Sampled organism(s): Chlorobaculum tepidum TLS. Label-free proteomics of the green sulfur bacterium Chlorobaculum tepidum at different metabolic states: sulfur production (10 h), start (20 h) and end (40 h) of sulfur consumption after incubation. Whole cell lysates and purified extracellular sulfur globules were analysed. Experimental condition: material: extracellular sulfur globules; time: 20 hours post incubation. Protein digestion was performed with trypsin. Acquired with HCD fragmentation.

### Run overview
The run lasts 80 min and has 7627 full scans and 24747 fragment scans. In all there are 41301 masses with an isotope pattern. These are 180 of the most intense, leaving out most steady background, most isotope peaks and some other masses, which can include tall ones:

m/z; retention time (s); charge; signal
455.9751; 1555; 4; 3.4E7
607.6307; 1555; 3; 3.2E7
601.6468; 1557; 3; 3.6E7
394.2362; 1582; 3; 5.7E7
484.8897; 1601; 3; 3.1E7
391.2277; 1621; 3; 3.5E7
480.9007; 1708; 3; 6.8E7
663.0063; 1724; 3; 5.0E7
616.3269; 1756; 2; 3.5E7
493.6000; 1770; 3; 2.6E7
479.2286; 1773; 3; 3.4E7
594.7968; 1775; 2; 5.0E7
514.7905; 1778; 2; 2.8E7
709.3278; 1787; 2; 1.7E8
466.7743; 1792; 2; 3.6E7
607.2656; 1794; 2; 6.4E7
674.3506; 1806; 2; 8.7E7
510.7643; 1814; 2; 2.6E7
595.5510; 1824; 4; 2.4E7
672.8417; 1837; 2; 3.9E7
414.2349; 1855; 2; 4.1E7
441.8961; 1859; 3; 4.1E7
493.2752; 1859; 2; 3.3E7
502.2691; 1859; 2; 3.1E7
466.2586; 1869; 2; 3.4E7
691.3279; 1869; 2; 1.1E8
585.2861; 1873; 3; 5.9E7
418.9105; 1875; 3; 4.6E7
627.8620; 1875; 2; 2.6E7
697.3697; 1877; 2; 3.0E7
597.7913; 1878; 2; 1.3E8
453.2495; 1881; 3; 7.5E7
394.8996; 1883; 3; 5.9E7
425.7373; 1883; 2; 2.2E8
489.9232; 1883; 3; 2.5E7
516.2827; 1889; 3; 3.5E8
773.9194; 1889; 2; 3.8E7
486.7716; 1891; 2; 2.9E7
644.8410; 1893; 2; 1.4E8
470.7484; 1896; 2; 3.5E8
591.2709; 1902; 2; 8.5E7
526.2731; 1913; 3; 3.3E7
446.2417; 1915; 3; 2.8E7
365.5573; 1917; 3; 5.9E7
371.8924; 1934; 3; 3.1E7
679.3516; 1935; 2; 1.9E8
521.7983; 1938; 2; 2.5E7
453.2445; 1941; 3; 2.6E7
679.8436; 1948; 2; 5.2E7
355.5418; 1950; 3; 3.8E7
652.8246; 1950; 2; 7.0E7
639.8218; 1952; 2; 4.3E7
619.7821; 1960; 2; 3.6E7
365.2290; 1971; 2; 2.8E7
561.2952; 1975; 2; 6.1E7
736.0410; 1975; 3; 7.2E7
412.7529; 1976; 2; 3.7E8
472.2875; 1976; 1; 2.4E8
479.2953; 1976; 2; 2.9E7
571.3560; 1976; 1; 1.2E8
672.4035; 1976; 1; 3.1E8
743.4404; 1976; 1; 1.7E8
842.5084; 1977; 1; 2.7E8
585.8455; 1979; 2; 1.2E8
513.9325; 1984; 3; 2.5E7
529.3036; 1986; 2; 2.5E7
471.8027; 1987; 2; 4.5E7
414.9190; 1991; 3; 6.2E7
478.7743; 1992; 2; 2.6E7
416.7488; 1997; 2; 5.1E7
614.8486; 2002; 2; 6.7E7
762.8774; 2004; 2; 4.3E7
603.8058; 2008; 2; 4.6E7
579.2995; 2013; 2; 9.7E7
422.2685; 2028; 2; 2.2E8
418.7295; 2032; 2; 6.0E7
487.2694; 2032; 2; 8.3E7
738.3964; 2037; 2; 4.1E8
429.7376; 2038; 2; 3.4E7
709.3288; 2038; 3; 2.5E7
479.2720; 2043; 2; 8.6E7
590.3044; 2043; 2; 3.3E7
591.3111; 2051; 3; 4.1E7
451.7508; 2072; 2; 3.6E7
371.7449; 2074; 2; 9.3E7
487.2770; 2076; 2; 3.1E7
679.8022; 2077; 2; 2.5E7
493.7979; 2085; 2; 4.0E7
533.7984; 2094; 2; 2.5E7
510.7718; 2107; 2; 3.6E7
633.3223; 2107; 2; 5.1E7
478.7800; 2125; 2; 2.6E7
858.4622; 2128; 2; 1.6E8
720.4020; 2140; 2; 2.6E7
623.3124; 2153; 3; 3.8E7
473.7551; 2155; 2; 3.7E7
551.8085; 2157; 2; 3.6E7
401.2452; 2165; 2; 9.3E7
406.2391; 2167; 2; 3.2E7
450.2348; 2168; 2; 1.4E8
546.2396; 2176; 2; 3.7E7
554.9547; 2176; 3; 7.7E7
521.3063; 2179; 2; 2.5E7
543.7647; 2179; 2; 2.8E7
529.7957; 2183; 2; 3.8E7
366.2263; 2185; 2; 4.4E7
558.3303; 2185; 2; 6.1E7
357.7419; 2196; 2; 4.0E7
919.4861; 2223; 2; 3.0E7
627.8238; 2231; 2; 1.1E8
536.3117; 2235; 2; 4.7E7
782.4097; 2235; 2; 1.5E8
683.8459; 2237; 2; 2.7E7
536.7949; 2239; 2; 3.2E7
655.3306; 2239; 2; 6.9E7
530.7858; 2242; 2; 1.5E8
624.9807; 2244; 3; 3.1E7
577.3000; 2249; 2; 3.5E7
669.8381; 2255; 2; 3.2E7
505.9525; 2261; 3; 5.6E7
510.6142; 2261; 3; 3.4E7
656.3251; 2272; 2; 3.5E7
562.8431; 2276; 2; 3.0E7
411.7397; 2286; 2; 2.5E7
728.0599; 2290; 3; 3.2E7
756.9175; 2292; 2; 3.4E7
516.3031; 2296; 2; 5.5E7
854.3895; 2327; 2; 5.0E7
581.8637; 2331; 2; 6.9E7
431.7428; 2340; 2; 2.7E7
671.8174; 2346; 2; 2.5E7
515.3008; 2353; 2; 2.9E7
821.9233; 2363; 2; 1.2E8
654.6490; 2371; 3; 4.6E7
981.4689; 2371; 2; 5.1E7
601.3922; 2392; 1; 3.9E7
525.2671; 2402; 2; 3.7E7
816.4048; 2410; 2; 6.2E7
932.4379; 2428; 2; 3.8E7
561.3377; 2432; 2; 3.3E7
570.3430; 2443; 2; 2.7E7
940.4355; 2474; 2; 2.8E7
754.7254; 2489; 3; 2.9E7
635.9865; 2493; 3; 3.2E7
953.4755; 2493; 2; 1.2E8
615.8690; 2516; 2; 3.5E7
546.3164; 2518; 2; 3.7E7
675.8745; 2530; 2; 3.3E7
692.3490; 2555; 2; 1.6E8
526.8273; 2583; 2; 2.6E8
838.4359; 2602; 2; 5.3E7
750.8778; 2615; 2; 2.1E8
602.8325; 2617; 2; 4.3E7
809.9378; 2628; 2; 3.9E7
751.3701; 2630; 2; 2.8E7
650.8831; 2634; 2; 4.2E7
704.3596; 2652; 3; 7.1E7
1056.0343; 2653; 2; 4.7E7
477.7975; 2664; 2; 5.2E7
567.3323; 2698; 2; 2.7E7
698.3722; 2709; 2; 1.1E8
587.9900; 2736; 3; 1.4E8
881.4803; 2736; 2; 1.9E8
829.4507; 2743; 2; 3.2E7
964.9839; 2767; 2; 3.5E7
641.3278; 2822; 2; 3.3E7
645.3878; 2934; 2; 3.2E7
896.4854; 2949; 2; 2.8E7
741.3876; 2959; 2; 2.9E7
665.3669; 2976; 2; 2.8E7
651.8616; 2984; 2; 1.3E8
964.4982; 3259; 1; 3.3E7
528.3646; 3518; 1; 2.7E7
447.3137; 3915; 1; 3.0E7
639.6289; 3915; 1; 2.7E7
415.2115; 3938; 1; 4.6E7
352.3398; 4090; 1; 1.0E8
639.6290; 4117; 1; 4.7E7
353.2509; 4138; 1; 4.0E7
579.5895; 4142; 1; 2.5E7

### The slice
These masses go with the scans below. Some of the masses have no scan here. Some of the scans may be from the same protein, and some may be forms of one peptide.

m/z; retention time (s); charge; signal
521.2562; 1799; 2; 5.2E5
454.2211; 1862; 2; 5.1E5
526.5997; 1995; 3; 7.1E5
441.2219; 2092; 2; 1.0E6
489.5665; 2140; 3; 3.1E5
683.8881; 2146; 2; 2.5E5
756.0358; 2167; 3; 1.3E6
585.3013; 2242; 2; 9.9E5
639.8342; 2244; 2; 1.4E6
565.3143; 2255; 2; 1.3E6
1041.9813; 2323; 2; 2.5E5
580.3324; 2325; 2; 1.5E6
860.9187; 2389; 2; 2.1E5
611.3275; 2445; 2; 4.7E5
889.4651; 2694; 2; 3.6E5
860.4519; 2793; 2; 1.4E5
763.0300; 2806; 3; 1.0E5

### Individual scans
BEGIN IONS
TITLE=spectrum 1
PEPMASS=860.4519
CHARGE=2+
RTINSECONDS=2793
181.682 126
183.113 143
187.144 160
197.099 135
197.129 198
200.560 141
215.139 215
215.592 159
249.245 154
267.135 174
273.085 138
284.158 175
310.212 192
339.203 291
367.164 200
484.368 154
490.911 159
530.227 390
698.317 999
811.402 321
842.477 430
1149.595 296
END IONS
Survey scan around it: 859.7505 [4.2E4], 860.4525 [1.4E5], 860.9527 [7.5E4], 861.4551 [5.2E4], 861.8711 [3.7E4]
Plausible peptides:
- LTLENPLQLPAYM(+31.99)GK	tentative, 40%
Assigned peaks: {"y(3)": 367.164, "y(4)": 530.227, "y(6)": 698.317, "y(7)": 811.402, "y(10)": 1149.595, "b(2)": 215.139, "b(2)-H2O": 197.129, "b(3)-H2O": 310.212, "a(2)": 187.144, "int. PLQ": 339.203}

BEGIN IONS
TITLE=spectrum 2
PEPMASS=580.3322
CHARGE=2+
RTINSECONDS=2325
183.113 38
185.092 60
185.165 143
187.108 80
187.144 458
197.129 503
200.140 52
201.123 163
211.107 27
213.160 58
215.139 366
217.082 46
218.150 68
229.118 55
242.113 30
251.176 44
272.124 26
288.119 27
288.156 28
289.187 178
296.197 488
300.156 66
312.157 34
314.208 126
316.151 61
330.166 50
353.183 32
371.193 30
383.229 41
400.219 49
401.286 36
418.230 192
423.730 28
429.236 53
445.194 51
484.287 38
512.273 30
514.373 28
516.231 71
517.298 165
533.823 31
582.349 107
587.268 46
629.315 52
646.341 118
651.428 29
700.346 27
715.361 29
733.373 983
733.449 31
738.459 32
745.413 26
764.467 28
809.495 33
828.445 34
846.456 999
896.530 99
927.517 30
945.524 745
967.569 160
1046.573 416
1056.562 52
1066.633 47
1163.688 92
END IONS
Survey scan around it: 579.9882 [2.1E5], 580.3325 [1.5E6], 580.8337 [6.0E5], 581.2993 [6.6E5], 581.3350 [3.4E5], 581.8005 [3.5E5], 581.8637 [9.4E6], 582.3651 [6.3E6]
Plausible peptides:
- ITVLSEVEAAK	confident, 99%
Assigned peaks: {"y(2)": 218.150, "y(3)": 289.187, "y(4)": 418.230, "y(5)": 517.298, "y(6)": 646.341, "y(7)": 733.373, "y(8)": 846.456, "y(8)^2+": 423.730, "y(9)": 945.524, "y(10)": 1046.573, "b(2)": 215.139, "b(3)": 314.208, "y(2)-H2O": 200.140, "y(2)-NH3": 201.123, "y(4)-H2O": 400.219, "y(6)-NH3": 629.315, "y(7)-H2O": 715.361, "y(8)-H2O": 828.445, "y(9)-H2O": 927.517, "b(2)-H2O": 197.129, "b(3)-H2O": 296.197, "a(2)": 187.144, "int. VL-CO": 185.165, "int. EV-H2O": 211.107, "int. VL": 213.160, "int. SE": 217.082, "int. EV": 229.118, "int. EAA": 272.124, "int. VEA": 300.156, "int. LSE-H2O": 312.157, "int. SEV": 316.151, "int. LSE": 330.166, "int. VEAA": 371.193, "int. VLSE": 429.236, "int. SEVE": 445.194}
Likely interfering peptide: SVTTGEPVASASHILIR (3+), giving b(2) 187.108, b(3) 288.156, y(3) 401.286, y(4) 514.373, y(5) 651.428, y(6) 738.459, y(7) 809.495, y(8) 896.530, y(9) 967.569, y(10) 1066.633, y(11) 1163.688

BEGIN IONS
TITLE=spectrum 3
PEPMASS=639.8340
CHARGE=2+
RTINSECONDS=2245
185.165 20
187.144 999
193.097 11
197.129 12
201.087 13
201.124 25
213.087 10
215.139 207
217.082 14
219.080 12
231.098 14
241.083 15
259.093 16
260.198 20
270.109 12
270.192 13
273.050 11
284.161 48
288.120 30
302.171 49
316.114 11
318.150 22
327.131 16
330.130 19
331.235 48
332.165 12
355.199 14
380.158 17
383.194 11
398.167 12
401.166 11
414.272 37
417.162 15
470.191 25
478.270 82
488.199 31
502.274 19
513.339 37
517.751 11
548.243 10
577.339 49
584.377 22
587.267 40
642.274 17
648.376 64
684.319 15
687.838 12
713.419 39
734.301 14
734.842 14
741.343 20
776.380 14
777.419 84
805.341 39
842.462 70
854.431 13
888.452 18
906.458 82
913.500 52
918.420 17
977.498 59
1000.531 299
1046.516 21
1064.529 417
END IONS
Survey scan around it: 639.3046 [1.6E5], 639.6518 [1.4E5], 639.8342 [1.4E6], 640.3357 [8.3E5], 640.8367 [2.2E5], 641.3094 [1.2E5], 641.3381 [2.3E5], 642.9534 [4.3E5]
Plausible peptides:
- TISAEEAVM(+15.99)AIK	confident, 99%
Assigned peaks: {"y(2)": 260.198, "y(3)": 331.235, "y(4)": 478.270, "y(5)": 577.339, "y(6)": 648.376, "y(7)": 777.419, "y(8)": 906.458, "y(9)": 977.498, "y(10)": 1064.529, "b(2)": 215.139, "b(3)": 302.171, "y(4)-CH4SO": 414.272, "y(5)-CH4SO": 513.339, "y(6)-CH4SO": 584.377, "y(7)-CH4SO": 713.419, "y(8)-CH4SO": 842.462, "y(8)-H2O": 888.452, "y(9)-CH4SO": 913.500, "y(10)-CH4SO": 1000.531, "y(10)-H2O": 1046.516, "b(2)-H2O": 197.129, "b(3)-H2O": 284.161, "b(4)-H2O": 355.199, "b(7)-H2O": 684.319, "a(2)": 187.144, "int. AE": 201.087, "int. IS": 201.124, "int. M(+15.99)A": 219.080, "int. EE-CO": 231.098, "int. EE-H2O": 241.083, "int. EE": 259.093, "int. SAE-H2O": 270.109, "int. SAE": 288.120, "int. AVM(+15.99)": 318.150, "int. AEE": 330.130, "int. M(+15.99)AI": 332.165, "int. AEEA": 401.166, "int. SAEE": 417.162}

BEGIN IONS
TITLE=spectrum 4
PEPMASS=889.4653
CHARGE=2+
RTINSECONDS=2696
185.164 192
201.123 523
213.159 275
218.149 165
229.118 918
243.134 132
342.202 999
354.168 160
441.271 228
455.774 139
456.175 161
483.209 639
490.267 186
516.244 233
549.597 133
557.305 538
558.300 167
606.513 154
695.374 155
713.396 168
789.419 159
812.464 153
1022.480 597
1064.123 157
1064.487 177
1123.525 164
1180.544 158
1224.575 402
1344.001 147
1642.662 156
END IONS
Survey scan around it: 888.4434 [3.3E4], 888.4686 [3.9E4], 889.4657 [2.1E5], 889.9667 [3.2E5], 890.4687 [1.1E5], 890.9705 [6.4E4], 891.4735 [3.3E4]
Plausible peptides:
- DILVITTPDDQSSFVK	fairly confident, 90%
Assigned peaks: {"y(6)": 695.374, "y(9)": 1022.480, "y(10)": 1123.525, "y(11)": 1224.575, "b(2)": 229.118, "b(3)": 342.202, "b(4)": 441.271, "a(2)": 201.123, "int. LV-CO": 185.164, "int. LV": 213.159, "int. PDDQ": 456.175}

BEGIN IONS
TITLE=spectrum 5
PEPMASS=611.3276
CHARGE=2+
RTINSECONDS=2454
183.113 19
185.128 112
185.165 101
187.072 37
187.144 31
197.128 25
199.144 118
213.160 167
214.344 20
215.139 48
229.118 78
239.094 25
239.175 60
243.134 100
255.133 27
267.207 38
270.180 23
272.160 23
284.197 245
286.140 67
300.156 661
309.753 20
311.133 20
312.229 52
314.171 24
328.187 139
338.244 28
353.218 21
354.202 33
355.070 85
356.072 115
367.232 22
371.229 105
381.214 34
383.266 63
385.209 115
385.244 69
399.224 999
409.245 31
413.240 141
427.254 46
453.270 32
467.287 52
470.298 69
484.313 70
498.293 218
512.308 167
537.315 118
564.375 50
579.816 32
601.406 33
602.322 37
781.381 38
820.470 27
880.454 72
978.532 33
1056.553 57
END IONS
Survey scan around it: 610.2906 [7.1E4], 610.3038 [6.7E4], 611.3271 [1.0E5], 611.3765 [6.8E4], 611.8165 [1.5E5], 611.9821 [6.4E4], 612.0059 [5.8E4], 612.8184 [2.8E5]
Plausible peptides:
- LDLVSNELYR	fairly confident, 90%
Assigned peaks: {"y(6)": 781.381, "y(7)": 880.454, "b(2)": 229.118, "parent-H2O^2+": 602.322}

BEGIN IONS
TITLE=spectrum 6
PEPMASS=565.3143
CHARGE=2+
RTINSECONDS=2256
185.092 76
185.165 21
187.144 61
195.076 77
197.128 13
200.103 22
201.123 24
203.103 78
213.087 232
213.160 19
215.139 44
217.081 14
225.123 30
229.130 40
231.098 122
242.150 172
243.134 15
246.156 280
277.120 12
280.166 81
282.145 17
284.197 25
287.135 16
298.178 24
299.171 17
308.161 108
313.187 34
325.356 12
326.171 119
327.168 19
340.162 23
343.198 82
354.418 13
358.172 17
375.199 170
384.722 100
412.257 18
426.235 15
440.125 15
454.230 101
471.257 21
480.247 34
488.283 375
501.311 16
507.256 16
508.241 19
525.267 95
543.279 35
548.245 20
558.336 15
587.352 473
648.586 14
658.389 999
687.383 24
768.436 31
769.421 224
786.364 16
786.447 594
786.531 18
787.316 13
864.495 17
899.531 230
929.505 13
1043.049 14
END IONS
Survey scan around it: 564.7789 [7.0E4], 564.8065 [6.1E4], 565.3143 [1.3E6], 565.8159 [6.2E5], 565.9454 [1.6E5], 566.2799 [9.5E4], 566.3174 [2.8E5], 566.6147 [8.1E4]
Plausible peptides:
- ETLQAVIEAR	confident, 99%
Assigned peaks: {"y(2)": 246.156, "y(3)": 375.199, "y(4)": 488.283, "y(5)": 587.352, "y(6)": 658.389, "y(7)": 786.447, "y(8)": 899.531, "b(2)": 231.098, "b(5)": 543.279, "y(2)-NH3": 229.130, "y(3)-NH3": 358.172, "y(4)-NH3": 471.257, "y(7)-H2O": 768.436, "y(7)-NH3": 769.421, "y(7)-H2O^2+": 384.722, "b(2)-H2O": 213.087, "b(3)-H2O": 326.171, "b(4)-H2O": 454.230, "b(5)-H2O": 525.267, "a(2)": 203.103, "int. VI-CO": 185.165, "int. TL-CO": 187.144, "int. TL-H2O": 197.128, "int. QA": 200.103, "int. VI": 213.160, "int. TL": 215.139, "int. IE-H2O": 225.123, "int. LQ": 242.150, "int. IE": 243.134, "int. AVI": 284.197, "int. QAV": 299.171, "int. LQA": 313.187, "int. TLQ": 343.198, "int. LQAV": 412.257}

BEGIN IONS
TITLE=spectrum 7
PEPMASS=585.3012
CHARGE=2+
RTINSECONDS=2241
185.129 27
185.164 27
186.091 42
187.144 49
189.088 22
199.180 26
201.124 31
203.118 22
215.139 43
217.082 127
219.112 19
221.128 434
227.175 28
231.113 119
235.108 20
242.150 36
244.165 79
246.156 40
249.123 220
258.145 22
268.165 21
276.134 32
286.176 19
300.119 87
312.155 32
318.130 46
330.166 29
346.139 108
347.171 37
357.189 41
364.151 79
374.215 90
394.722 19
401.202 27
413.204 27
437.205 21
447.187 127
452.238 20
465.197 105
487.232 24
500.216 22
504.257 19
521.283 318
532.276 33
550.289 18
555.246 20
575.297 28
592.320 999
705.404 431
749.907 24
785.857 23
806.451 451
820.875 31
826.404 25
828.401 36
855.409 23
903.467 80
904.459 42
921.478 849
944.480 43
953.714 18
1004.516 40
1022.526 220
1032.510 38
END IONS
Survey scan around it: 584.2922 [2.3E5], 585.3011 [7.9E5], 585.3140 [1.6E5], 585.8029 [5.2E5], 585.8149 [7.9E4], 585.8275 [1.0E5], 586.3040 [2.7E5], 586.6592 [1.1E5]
Plausible peptides:
- FTDTIAFQAR	confident, 99%
Assigned peaks: {"y(2)": 246.156, "y(3)": 374.215, "y(4)": 521.283, "y(5)": 592.320, "y(6)": 705.404, "y(7)": 806.451, "y(8)": 921.478, "y(9)": 1022.526, "b(2)": 249.123, "b(3)": 364.151, "b(4)": 465.197, "y(3)-NH3": 357.189, "y(4)-NH3": 504.257, "y(5)-NH3": 575.297, "y(7)-H2O^2+": 394.722, "y(8)-H2O": 903.467, "y(8)-NH3": 904.459, "y(8)-H2O^2+": 452.238, "y(9)-H2O": 1004.516, "b(2)-H2O": 231.113, "b(3)-H2O": 346.139, "b(4)-H2O": 447.187, "a(2)": 221.128, "a(4)": 437.205, "int. IA": 185.129, "int. TI-CO": 187.144, "int. TD-CO": 189.088, "int. TI": 215.139, "int. TD": 217.082, "int. AF": 219.112, "int. TIA-H2O": 268.165, "int. FQ": 276.134, "int. TIA": 286.176, "int. TDT-H2O": 300.119, "int. DTI-H2O": 312.155, "int. TDT": 318.130, "int. DTI": 330.166, "int. AFQ": 347.171, "int. DTIA": 401.202}

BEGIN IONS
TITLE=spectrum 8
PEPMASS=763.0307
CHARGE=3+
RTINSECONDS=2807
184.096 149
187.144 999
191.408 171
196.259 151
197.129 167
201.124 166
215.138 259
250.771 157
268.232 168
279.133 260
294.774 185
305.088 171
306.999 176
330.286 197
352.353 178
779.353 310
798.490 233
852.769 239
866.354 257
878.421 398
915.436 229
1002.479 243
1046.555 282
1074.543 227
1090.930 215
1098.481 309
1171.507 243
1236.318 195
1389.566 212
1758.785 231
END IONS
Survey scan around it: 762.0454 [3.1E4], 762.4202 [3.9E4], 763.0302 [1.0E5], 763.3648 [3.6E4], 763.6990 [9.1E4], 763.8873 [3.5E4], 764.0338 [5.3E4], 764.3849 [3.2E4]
Plausible peptides: none found

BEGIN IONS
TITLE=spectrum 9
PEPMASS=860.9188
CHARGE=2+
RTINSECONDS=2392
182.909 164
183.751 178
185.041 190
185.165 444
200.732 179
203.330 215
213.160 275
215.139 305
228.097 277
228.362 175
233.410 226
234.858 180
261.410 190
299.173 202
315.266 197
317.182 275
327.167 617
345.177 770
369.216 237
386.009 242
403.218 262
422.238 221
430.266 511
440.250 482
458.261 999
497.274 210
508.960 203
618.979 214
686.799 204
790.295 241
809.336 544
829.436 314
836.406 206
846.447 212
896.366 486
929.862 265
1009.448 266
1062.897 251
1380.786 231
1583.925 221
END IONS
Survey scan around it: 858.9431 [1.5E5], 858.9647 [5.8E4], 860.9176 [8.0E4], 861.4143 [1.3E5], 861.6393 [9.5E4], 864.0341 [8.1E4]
Plausible peptides: no peptide assigned

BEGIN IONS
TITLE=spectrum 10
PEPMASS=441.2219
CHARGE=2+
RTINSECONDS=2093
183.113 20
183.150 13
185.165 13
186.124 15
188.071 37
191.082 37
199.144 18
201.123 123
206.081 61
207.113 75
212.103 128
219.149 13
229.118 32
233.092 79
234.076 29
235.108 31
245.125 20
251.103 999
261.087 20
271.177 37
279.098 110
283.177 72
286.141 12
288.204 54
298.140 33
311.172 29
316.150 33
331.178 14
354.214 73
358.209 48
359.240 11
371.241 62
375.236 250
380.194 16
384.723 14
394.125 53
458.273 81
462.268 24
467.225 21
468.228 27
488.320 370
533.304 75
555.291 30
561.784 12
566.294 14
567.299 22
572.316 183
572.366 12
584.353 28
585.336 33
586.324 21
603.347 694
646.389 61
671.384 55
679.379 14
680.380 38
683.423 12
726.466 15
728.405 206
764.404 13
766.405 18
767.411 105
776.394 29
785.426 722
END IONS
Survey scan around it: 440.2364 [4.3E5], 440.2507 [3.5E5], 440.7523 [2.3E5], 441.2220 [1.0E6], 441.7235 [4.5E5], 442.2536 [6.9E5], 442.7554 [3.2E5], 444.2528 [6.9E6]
Plausible peptides:
- DYDISIR	confident, 99%
Assigned peaks: {"y(2)": 288.204, "y(3)": 375.236, "y(4)": 488.320, "y(5)": 603.347, "y(6)": 766.405, "b(2)": 279.098, "b(3)": 394.125, "y(2)-NH3": 271.177, "y(3)-NH3": 358.209, "y(5)-H2O": 585.336, "y(5)-NH3": 586.324, "b(2)-H2O": 261.087, "a(2)": 251.103, "int. IS-H2O": 183.113, "int. IS": 201.123, "int. DI": 229.118, "int. DIS-H2O": 298.140, "int. DIS": 316.150}

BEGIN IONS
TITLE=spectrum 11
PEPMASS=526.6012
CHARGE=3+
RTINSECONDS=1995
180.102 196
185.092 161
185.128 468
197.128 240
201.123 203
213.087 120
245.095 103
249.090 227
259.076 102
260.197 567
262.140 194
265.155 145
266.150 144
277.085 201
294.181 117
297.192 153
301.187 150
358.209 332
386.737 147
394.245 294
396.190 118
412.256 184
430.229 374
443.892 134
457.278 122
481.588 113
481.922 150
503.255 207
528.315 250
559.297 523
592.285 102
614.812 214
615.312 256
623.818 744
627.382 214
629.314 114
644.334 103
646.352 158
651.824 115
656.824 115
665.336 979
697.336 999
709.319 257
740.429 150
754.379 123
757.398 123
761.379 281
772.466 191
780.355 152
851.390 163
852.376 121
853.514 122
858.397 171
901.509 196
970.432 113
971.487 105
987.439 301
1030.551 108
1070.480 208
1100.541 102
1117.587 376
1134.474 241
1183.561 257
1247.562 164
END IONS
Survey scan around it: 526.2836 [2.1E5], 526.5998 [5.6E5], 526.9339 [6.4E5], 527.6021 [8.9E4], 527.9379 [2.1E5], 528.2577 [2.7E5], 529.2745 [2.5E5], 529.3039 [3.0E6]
Plausible peptides:
- ALM(+15.99)ESEELRNELK	confident, 99%
Assigned peaks: {"y(2)": 260.197, "y(6)": 772.466, "y(6)^2+": 386.737, "y(7)": 901.509, "y(8)": 1030.551, "y(9)": 1117.587, "y(9)^2+": 559.297, "y(10)^2+": 623.818, "y(11)^2+": 697.336, "b(2)": 185.128, "y(10)-H2O^2+": 614.812, "y(11)-CH4SO^2+": 665.336, "y(10)-H2O^2+ isotope": 615.312}
Likely interfering peptide: IKNGITVAAGQDDFK (3+), giving y(2) 294.181, b(6) 627.382, y(6) 709.319, y(7) 780.355, y(8) 851.390

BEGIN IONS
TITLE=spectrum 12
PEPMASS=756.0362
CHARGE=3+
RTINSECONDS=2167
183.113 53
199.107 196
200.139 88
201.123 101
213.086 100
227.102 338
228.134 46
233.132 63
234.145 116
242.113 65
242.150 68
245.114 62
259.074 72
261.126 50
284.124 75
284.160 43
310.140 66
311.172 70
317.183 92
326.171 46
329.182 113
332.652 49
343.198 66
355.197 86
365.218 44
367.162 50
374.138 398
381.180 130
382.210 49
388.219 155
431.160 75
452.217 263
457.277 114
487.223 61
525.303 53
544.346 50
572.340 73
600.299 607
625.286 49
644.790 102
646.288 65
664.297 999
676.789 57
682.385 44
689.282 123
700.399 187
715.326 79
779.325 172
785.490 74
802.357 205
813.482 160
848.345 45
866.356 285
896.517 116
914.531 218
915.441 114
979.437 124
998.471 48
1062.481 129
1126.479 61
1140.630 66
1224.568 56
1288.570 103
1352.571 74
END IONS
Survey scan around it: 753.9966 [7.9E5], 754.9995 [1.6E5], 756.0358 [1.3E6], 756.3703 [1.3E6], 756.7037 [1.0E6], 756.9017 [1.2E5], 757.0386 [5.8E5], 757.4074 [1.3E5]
Plausible peptides:
- AKATSIQLTPEM(+15.99)LSDPDAM(+15.99)SK	confident, 99%
Assigned peaks: {"y(2)": 234.145, "y(3)": 381.180, "y(4)": 452.217, "y(5)^2+": 284.124, "y(6)": 664.297, "y(6)^2+": 332.652, "y(7)": 779.325, "y(8)": 866.356, "y(9)": 979.437, "y(10)": 1126.479, "y(12)": 1352.571, "y(12)^2+": 676.789, "y(18)^2+": 998.471, "b(2)": 200.139, "b(6)": 572.340, "b(7)": 700.399, "b(8)": 813.482, "b(9)": 914.531, "b(11)": 1140.630, "y(3)-CH4SO": 317.183, "y(4)-CH4SO": 388.219, "y(6)-CH4SO": 600.299, "y(6)-H2O": 646.288, "y(7)-CH4SO": 715.326, "y(8)-CH4SO": 802.357, "y(8)-H2O": 848.345, "y(9)-CH4SO": 915.441, "y(10)-CH4SO": 1062.481, "y(12)-CH4SO": 1288.570, "y(12)-CH4SO^2+": 644.790, "b(2)-NH3": 183.113, "b(4)-NH3": 355.197, "b(7)-H2O": 682.385, "b(9)-H2O": 896.517, "a(6)": 544.346, "a(8)": 785.490, "int. TP": 199.107, "int. SI": 201.123, "int. DP": 213.086, "int. PE": 227.102, "int. M(+15.99)L-CO": 233.132, "int. IQ": 242.150, "int. M(+15.99)L": 261.126, "int. SIQ-H2O": 311.172, "int. SIQ": 329.182, "int. QLT": 343.198, "int. PEM(+15.99)": 374.138, "int. PDAM(+15.99)": 431.160, "int. PEM(+15.99)L": 487.223, "int. PEM(+15.99)LSD": 689.282}

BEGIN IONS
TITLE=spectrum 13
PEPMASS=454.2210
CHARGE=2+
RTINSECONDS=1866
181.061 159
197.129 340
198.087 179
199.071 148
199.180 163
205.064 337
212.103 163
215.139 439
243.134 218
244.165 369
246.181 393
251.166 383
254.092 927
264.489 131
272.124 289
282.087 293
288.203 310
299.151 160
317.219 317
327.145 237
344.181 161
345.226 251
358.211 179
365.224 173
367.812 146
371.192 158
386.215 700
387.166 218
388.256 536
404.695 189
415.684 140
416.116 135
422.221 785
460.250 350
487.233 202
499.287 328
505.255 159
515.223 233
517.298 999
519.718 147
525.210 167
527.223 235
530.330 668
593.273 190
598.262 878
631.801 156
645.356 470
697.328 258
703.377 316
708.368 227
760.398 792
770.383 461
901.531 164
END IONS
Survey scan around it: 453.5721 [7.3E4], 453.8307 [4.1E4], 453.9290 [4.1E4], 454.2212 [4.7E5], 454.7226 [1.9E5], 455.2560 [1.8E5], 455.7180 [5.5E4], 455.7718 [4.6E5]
Plausible peptides:
- M(+15.99)GWEAAVK	confident, 99%
Assigned peaks: {"y(2)": 246.181, "y(3)": 317.219, "y(4)": 388.256, "y(5)": 517.298, "y(6)": 703.377, "y(7)": 760.398, "b(2)": 205.064, "y(5)-H2O": 499.287, "b(3)-CH4SO": 327.145, "b(5)-CH4SO": 527.223, "b(6)-CH4SO": 598.262, "b(7)-CH4SO": 697.328, "parent-CH4SO^2+": 422.221, "int. EAA": 272.124, "int. EAAV": 371.192, "int. WEA": 387.166}

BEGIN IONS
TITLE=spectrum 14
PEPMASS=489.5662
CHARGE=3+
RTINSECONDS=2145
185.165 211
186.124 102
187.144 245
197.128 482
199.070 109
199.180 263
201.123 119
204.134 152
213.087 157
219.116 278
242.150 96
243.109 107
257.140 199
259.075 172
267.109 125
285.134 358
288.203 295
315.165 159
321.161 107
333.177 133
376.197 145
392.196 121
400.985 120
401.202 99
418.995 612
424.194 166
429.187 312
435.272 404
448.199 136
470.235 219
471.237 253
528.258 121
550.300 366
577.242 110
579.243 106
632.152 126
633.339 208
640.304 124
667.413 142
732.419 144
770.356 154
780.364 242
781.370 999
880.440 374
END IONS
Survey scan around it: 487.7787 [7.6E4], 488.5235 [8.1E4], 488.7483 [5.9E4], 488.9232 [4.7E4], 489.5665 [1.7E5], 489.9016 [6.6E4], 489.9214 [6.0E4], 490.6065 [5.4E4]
Plausible peptides:
- HFSGVGGQM(+15.99)DFIR	confident, 99%
Assigned peaks: {"y(2)": 288.203, "y(3)": 435.272, "y(4)": 550.300, "b(2)": 285.134, "b(4)": 429.187, "b(5)": 528.258, "b(8)": 770.356, "y(5)-CH4SO": 633.339, "a(2)": 257.140, "int. GGQ": 243.109}

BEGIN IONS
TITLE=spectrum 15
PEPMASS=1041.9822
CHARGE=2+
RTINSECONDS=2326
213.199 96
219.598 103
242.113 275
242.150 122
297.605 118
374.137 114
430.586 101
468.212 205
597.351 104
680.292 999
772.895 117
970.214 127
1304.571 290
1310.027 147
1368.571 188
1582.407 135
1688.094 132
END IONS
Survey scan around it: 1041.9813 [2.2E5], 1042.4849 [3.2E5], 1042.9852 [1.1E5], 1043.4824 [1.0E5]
Plausible peptides:
- ATSIQLTPEM(+15.99)LSDPDAM(+31.99)SK	doubtful, 35%
Assigned peaks: {"y(4)": 468.212, "y(6)": 680.292, "y(12)": 1368.571, "y(12)-CH4SO": 1304.571, "b(3)-H2O": 242.113, "int. IQ": 242.150, "int. PEM(+15.99)": 374.137}

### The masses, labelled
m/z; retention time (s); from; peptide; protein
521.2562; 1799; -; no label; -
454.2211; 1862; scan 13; M(+15.99)GWEAAVK; csmX
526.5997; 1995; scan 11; ALM(+15.99)ESEELRNELK; Heterodisulfide reductase, subunit C/succinate dehydrogenase, subunit C (Q8KD12)
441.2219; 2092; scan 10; DYDISIR; Heterodisulfide reductase, subunit C/succinate dehydrogenase, subunit C (Q8KD12)
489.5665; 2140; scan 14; HFSGVGGQM(+15.99)DFIR; cat2
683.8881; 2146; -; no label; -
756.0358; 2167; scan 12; AKATSIQLTPEM(+15.99)LSDPDAM(+15.99)SK; LemA family protein (Q4W537)
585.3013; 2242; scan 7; FTDTIAFQAR; csmX
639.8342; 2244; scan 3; TISAEEAVM(+15.99)AIK; cat2
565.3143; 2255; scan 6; ETLQAVIEAR; LemA family protein (Q4W537)
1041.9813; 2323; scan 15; ATSIQLTPEM(+15.99)LSDPDAM(+31.99)SK (only a guess); LemA family protein (Q4W537), if the peptide is right
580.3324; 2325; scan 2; ITVLSEVEAAK; csmX
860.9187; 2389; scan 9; no label; -
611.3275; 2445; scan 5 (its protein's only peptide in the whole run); LDLVSNELYR; Metallo-beta-lactamase superfamily protein (Q8KET4) (rests on one peptide)
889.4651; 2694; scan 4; DILVITTPDDQSSFVK; rfbA
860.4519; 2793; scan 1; LTLENPLQLPAYM(+31.99)GK (only a guess); csmX, if the peptide is right
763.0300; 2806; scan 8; no label; -

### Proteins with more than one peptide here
- Scans 2, 7 and 13: 3 peptides of Chlorosome envelope protein X (csmX, Q8KEN5). These scans cover residues 87-97 and 114-131 of its 221 residues. Scan 1 may belong here too.
- Scans 3 and 14: 2 peptides of 4-hydroxybutyrate coenzyme A transferase (cat2, Q8KGD9). These scans cover residues 5-16 and 324-336 of its 431 residues.
- Scans 6 and 12: 2 peptides of LemA family protein (CT1790.1, Q4W537). These scans cover residues 67-97 of its 195 residues. Scan 15 may belong here too.
- Scans 10 and 11: 2 peptides of Heterodisulfide reductase, subunit C/succinate dehydrogenase, subunit C (CT1245, Q8KD12). These scans cover residues 231-237 and 305-317 of its 500 residues.